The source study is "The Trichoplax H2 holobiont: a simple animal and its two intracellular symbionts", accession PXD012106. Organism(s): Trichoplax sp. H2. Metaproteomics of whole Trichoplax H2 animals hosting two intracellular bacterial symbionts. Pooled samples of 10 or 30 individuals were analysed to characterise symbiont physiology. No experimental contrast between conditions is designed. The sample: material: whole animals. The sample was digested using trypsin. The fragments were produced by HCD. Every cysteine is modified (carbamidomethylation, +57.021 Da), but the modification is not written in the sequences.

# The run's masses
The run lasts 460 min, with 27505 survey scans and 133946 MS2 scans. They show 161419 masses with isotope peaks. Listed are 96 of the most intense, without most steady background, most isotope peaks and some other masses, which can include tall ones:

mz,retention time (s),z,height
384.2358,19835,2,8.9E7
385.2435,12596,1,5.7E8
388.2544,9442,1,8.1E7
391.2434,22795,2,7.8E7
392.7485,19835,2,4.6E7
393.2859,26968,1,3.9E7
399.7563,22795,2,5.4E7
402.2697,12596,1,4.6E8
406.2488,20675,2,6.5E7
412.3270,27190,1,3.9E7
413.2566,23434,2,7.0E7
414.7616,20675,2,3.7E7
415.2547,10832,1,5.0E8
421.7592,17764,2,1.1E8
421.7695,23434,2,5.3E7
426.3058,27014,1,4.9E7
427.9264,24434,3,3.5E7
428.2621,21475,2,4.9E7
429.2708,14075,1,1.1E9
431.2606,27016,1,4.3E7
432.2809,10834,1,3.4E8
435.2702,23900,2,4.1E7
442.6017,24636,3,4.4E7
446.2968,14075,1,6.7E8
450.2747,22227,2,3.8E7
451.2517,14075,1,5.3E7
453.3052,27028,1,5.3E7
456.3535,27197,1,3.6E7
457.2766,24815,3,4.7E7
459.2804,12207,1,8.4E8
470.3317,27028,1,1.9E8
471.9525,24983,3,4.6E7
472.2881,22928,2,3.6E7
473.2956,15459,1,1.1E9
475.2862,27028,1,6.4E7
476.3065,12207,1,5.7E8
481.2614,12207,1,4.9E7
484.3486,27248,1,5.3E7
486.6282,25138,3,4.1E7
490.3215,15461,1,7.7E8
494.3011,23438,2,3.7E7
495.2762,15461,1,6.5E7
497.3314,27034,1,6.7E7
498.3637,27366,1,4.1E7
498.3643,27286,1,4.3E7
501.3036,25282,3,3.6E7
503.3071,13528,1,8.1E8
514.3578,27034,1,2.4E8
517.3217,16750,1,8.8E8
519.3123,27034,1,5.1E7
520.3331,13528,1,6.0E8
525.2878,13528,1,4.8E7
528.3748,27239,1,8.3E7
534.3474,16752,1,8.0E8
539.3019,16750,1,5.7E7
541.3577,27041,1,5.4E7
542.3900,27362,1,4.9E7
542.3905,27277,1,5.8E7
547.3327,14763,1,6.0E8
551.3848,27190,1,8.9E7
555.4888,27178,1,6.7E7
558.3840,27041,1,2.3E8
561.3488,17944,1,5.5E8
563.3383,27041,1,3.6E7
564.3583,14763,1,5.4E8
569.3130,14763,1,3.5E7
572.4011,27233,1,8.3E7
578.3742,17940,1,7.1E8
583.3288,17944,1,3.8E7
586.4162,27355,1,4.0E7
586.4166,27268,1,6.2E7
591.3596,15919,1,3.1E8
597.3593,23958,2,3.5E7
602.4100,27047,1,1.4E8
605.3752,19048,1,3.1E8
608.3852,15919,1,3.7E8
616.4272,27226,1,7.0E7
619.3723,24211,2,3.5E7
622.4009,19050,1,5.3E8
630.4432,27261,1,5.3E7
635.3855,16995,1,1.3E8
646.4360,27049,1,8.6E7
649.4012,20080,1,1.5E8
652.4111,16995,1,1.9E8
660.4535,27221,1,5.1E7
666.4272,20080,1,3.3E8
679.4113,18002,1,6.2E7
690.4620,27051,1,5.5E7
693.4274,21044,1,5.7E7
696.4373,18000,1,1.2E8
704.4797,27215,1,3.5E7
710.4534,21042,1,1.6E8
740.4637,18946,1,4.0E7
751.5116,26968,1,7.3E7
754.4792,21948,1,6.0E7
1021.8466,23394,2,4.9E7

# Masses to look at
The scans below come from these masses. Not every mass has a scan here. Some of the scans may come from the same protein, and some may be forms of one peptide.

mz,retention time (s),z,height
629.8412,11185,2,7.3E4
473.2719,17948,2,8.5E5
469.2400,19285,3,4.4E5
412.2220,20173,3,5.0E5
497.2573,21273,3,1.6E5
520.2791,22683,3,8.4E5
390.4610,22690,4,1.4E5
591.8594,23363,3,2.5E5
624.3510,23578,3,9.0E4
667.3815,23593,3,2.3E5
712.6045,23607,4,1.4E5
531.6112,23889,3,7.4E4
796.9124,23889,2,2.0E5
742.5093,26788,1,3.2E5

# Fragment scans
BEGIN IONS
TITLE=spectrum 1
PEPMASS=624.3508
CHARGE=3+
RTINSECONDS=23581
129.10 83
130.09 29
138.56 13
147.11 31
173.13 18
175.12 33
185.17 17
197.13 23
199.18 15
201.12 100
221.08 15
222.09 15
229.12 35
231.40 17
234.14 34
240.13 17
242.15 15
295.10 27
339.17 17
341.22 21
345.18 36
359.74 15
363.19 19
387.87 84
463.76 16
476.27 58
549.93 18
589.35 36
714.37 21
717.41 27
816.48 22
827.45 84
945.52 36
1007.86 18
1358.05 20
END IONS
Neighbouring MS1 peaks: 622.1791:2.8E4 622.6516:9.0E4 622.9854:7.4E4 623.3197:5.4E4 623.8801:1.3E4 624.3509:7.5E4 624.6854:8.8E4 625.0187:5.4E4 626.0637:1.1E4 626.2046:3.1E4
Peptide: LDDKELLVEVQLIESK
Match probability: 0.99
Assignments: a_2 (201.12) | b_7 (827.45) | y_1-H2O (129.10) | y_4 (476.27) | y_5 (589.35) | y_3-H2O (345.18) | y_8 (945.52) | b_2 (229.12) | y_2 (234.14) | y_1 (147.11) | y_1-NH3 (130.09) | y_6 (717.41) | y_7 (816.48) | VQL internal (341.22) | b_6 (714.37) | y_3 (363.19) | b_8++ (463.76) | QL internal (242.15)

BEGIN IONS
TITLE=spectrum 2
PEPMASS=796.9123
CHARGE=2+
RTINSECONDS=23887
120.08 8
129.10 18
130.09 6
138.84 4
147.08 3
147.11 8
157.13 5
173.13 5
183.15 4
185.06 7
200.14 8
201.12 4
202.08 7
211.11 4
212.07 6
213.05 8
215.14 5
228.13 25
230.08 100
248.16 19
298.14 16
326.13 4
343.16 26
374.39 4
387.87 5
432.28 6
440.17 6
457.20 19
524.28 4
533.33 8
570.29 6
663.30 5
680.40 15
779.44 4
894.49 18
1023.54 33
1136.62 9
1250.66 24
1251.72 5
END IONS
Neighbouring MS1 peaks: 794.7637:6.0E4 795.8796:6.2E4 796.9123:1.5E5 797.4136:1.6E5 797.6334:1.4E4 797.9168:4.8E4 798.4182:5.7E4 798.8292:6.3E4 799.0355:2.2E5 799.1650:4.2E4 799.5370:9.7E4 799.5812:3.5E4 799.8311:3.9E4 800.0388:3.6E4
Peptide: DNINIEDVFTAITK
Match probability: 0.99
Assignments: b_2 (230.08) | y_9 (1023.54) | b_3 (343.16) | NI internal (228.13) | y_11 (1250.66) | y_2 (248.16) | b_4 (457.20) | y_8 (894.49) | y_1-H2O (129.10) | y_6 (680.40) | y_10 (1136.62) | NI-CO internal (200.14) | b_2-NH3 (213.05) | imm(F) (120.08) | y_5 (533.33) | y_1 (147.11) | a_2 (202.08) | b_5 (570.29) | y_1-NH3 (130.09) | b_2-H2O (212.07) | b_4-NH3 (440.17) | y_4 (432.28) | IT internal (215.14) | b_3-NH3 (326.13)

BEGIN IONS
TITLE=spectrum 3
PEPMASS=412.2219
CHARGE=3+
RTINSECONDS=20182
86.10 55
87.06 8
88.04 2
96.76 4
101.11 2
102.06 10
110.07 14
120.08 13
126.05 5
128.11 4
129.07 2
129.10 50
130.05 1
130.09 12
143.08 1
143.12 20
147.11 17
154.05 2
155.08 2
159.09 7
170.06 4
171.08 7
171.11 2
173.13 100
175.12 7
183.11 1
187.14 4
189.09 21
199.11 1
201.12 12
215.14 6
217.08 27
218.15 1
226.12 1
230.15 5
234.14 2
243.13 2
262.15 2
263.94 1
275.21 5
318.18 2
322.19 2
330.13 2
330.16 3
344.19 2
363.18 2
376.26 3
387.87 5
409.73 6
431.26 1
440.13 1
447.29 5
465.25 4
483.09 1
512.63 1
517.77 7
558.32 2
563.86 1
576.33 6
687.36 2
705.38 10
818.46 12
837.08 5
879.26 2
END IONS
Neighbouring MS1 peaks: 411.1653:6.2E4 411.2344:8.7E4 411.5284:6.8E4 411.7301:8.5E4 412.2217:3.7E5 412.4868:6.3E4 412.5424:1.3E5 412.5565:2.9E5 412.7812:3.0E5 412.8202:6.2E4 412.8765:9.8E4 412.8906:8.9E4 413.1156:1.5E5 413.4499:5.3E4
Peptide: SLSELEEATKK
Match probability: 0.99
Assignments: a_2 (173.13) | imm(L/I) (86.10) | y_1-H2O (129.10) | SE internal (217.08) | SE-CO internal (189.09) | y_1 (147.11) | y_7 (818.46) | b_2 (201.12) | y_1-NH3 (130.09) | y_6 (705.38) | imm(E) (102.06) | y_9++ (517.77) | y_5 (576.33) | y_7++ (409.73) | EL-CO internal (215.14) | TK internal (230.15) | y_4 (447.29) | y_2 (275.21) | y_8-H2O++ (465.25) | y_3 (376.26) | LSE internal (330.16) | y_6-H2O (687.36) | imm(K) (101.11) | y_5-H2O (558.32) | y_6-H2O++ (344.19) | EEA internal (330.13) | EL internal (243.13) | b_2-H2O (183.11)

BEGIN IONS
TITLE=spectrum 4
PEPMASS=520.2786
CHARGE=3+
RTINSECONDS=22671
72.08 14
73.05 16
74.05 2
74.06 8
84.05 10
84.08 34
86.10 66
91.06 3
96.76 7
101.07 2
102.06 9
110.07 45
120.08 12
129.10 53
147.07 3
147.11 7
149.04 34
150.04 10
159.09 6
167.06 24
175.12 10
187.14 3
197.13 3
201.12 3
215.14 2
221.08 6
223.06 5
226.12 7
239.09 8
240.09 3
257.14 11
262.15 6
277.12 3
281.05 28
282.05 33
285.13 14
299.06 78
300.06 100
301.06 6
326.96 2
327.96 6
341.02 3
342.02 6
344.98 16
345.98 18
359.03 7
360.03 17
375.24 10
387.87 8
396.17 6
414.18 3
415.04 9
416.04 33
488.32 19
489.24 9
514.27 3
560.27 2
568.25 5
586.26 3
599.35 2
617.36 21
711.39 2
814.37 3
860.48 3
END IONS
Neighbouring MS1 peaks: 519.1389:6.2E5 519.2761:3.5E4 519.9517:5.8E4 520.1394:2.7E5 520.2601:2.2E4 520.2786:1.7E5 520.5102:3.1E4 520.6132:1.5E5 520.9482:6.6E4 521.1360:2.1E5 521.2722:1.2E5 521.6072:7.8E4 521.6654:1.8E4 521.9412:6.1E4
Peptide: HFEATLDKELISR
Match probability: 0.99
Assignments: imm(L/I) (86.10) | imm(H) (110.07) | imm(K-NH3) (84.08) | y_5 (617.36) | y_4 (488.32) | b_2 (285.13) | imm(F) (120.08) | a_2 (257.14) | y_3 (375.24) | y_1 (175.12) | imm(E-H2O) (84.05) | imm(E) (102.06) | imm(T) (74.06) | b_3-H2O (396.17) | y_2 (262.15) | b_5-H2O (568.25) | b_7 (814.37) | y_7 (860.48) | b_5 (586.26) | b_3 (414.18) | y_12++ (711.39) | y_5-H2O (599.35)

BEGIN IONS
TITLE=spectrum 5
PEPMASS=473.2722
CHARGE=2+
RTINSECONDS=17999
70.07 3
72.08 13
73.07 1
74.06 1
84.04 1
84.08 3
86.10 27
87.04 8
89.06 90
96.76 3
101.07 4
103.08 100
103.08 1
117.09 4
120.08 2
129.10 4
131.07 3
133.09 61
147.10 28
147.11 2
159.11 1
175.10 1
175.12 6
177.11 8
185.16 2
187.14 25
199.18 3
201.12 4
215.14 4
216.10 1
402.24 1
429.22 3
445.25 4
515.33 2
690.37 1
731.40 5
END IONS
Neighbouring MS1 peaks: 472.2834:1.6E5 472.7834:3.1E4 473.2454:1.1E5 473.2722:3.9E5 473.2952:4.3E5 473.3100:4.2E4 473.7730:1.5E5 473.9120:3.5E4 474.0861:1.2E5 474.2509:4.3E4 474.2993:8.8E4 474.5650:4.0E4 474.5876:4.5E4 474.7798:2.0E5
Peptide: TLSEIVQR
Match probability: 0.98
Assignments: imm(L/I) (86.10) | a_2 (187.14) | imm(V) (72.08) | y_1 (175.12) | y_6 (731.40) | b_2 (215.14) | imm(Q) (101.07) | y_4 (515.33) | a_1 (74.06) | y_3 (402.24) | imm(E-H2O) (84.04)

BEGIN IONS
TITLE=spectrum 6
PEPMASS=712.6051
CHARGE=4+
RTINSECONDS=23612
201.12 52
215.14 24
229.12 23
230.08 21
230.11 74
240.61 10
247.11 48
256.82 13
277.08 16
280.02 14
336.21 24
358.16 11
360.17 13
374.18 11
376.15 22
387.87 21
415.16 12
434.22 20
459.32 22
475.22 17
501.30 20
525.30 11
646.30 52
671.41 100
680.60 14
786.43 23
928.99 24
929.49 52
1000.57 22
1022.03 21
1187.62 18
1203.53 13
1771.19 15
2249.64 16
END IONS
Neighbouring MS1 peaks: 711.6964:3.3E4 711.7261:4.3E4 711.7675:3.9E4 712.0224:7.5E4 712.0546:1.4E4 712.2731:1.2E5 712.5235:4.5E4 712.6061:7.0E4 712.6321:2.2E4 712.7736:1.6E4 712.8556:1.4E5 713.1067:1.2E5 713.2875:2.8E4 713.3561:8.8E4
Peptide: VM[Oxidation]EVNSEWDEIEKELTLDPDKAIK
Match probability: 0.90
Assignments: y_6 (671.41) | b_2 (247.11) | y_6++ (336.21) | y_16++ (928.99) | y_7 (786.43) | b_3 (376.15) | y_9 (1000.57) | y_4 (459.32) | y_17++ (1022.03) | b_4 (475.22) | DEI internal (358.16) | PDKAI internal (525.30)

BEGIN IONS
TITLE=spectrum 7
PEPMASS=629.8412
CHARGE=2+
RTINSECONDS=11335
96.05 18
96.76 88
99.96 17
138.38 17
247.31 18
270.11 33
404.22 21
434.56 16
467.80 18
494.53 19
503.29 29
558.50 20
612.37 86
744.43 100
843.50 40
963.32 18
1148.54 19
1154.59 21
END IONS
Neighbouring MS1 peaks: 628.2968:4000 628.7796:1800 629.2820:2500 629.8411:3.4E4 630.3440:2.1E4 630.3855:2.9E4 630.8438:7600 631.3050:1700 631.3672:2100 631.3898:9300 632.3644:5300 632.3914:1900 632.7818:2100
Peptide: [Acetyl]-ASSQVQIVQTR
Match probability: 0.90
Assignments: y_6 (744.43) | y_7 (843.50) | b_3-H2O (270.11) | y_4 (503.29) | y_3 (404.22)

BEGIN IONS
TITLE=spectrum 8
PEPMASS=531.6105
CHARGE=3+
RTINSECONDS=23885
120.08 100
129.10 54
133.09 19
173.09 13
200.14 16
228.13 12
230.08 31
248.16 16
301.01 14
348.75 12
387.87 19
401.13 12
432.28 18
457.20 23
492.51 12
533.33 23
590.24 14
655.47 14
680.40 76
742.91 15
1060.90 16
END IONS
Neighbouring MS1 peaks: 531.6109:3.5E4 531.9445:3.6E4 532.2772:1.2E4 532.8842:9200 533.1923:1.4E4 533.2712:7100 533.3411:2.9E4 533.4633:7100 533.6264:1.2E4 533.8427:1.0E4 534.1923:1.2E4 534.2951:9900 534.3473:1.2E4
The same neutral mass as scan 2, at another charge and at about the same time. Shared peaks include scan 2's b_2, b_4, y_2, y_4, y_5 and y_6.
Peptide: DNINIEDVFTAITK
Match probability: 0.90
Assignments: imm(F) (120.08) | y_6 (680.40) | y_1-H2O (129.10) | b_2 (230.08) | b_4 (457.20) | y_5 (533.33) | y_4 (432.28) | y_2 (248.16) | NI-CO internal (200.14) | TA internal (173.09) | NI internal (228.13)

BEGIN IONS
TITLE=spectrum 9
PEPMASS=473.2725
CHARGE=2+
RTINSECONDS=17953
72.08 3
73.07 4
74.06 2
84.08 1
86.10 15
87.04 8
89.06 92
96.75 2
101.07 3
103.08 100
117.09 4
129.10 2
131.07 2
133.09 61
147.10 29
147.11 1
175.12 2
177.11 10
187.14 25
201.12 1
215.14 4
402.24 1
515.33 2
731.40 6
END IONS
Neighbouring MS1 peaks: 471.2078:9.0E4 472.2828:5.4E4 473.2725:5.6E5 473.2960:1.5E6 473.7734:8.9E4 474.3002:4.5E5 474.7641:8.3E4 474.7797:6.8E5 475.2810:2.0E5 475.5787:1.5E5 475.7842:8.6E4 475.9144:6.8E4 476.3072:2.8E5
Same precursor as scan 5. Shared peaks include that scan's b_2, y_1, y_3, y_4 and y_6.
Peptide: TLSEIVQR
Match probability: 0.98
Assignments: a_2 (187.14) | imm(L/I) (86.10) | y_6 (731.40) | b_2 (215.14) | imm(V) (72.08) | imm(Q) (101.07) | a_1 (74.06) | y_4 (515.33) | y_1 (175.12) | y_3 (402.24)

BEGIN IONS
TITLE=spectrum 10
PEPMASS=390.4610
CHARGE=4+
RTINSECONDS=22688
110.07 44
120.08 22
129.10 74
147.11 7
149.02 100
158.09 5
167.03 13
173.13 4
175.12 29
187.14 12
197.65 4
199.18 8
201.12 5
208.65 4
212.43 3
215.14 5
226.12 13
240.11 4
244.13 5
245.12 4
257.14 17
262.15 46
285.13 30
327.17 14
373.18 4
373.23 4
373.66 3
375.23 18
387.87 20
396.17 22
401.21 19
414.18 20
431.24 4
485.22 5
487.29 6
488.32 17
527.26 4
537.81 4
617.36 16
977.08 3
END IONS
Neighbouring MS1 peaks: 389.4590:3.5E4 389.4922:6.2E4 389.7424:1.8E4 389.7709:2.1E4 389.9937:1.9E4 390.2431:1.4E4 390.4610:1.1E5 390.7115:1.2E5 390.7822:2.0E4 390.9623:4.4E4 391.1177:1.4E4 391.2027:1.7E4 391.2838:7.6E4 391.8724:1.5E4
Same neutral mass as scan 4, at another charge and at about the same time. The peaks in common include scan 4's b_2, b_3, y_1, y_2, y_3, y_4 and y_5.
Peptide: HFEATLDKELISR
Match probability: 0.99
Assignments: y_2 (262.15) | imm(H) (110.07) | b_2 (285.13) | y_1 (175.12) | b_3-H2O (396.17) | imm(F) (120.08) | b_3 (414.18) | y_3 (375.23) | a_2 (257.14) | y_4 (488.32) | y_5 (617.36) | TL-CO internal (187.14) | y_8++ (487.29) | TL internal (215.14) | b_4 (485.22) | y_1-NH3 (158.09) | DK internal (244.13) | IS internal (201.12) | y_2-NH3 (245.12) | IS-CO internal (173.13) | y_9++ (537.81) | y_6++ (373.23) | b_9-H2O++ (527.26)

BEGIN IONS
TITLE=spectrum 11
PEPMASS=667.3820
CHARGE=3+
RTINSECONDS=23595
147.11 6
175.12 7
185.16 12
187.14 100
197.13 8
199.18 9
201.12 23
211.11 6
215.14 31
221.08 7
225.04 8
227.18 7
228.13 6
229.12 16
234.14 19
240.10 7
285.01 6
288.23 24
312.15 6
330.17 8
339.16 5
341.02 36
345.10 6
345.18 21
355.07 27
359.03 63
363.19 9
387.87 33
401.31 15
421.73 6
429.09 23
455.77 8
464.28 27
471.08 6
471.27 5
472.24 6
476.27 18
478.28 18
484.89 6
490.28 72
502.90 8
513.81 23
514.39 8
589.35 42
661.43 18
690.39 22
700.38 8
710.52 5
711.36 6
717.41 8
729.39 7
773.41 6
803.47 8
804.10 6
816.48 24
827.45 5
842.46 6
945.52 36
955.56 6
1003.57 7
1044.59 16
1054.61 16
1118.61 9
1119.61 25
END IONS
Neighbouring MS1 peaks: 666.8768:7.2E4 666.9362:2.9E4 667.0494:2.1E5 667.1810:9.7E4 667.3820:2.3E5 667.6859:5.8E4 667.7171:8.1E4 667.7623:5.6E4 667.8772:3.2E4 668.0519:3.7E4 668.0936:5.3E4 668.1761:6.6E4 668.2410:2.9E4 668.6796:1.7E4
Peptide: KLDDKELLVEVQLIESK isolated at M+1
Match probability: 0.99
Assignments: y_5 (589.35) | y_8 (945.52) | y_7 (816.48) | y_3-H2O (345.18) | y_2 (234.14) | y_4 (476.27) | b_8++ (478.28) | b_9 (1054.61) | y_9 (1044.59) | y_3 (363.19) | y_6 (717.41) | IES internal (330.17) | y_6-NH3 (700.38) | b_6 (729.39) | b_7++ (421.73) | b_7 (842.46) | b_6-H2O (711.36) | IES-H2O internal (312.15) | b_4 (472.24) | y_1 (147.11) | b_8 (955.56)

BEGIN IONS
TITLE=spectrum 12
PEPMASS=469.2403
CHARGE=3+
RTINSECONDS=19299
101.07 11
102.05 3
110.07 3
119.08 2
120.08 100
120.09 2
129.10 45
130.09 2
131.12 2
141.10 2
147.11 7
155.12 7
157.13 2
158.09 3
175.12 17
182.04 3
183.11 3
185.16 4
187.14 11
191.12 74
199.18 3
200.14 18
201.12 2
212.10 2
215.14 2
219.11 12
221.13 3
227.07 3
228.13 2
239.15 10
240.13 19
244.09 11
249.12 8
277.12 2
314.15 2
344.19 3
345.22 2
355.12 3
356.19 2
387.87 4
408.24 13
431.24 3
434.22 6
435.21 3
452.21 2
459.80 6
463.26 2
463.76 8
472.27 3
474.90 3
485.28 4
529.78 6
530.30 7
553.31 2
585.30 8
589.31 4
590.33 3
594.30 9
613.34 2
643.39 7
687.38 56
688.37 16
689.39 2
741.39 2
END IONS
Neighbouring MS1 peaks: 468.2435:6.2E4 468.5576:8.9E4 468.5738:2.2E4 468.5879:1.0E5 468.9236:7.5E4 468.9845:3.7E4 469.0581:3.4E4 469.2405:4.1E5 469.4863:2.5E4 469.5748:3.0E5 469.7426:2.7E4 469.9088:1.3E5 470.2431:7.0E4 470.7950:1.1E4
Peptide: AFEDQKPGTSGLR
Match probability: 0.99
Assignments: imm(F) (120.08) | a_2 (191.12) | y_7 (687.38) | y_1 (175.12) | y_8++ (408.24) | b_2 (219.11) | DQ internal (244.09) | imm(Q) (101.07) | y_11++ (594.30) | FE-CO internal (249.12) | y_11-H2O++ (585.30) | y_9-NH3++ (463.76) | y_10++ (529.78) | y_6 (590.33) | y_1-NH3 (158.09) | y_7++ (344.19) | imm(E) (102.05) | y_9++ (472.27) | y_3 (345.22) | FE internal (277.12) | y_9-H2O++ (463.26)

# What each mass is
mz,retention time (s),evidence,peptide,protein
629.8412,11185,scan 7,[Acetyl]-ASSQVQIVQTR,"phosphoglucomutase (alpha-D-glucose-1,6-bisphosphate-dependent) (B3S4S6)"
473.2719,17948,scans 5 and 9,TLSEIVQR,PCI domain-containing protein (B3S6F5)
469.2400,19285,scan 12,AFEDQKPGTSGLR,"phosphoglucomutase (alpha-D-glucose-1,6-bisphosphate-dependent) (B3S4S6)"
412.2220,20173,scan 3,SLSELEEATKK,PCI domain-containing protein (B3S6F5)
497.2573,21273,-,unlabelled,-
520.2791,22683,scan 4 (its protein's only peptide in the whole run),HFEATLDKELISR,Uncharacterized protein (B3RT66) (rests on one peptide)
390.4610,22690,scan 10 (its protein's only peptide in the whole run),HFEATLDKELISR,Uncharacterized protein (B3RT66) (rests on one peptide)
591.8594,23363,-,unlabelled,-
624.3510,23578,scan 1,LDDKELLVEVQLIESK,PCI domain-containing protein (B3S6F5)
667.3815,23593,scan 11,KLDDKELLVEVQLIESK isolated at M+1,PCI domain-containing protein (B3S6F5)
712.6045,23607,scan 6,VM[Oxidation]EVNSEWDEIEKELTLDPDKAIK,PCI domain-containing protein (B3S6F5)
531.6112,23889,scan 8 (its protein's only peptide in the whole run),DNINIEDVFTAITK,Ras-related protein Rab-35 (B3S520) (rests on one peptide)
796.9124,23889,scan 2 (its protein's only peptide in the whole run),DNINIEDVFTAITK,Ras-related protein Rab-35 (B3S520) (rests on one peptide)
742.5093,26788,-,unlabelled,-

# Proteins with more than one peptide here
- Scans 1, 3, 5, 6, 9 and 11: 5 peptides of PCI domain-containing protein (TRIADDRAFT_59787, B3S6F5, Trichoplax adhaerens). These scans cover residues 2-33, 159-175 and 297-307 of its 421 residues.
- Scans 7 and 12: 2 peptides of phosphoglucomutase (alpha-D-glucose-1,6-bisphosphate-dependent) (TRIADDRAFT_29275, B3S4S6, Trichoplax adhaerens). These scans cover residues 2-25 of its 562 residues.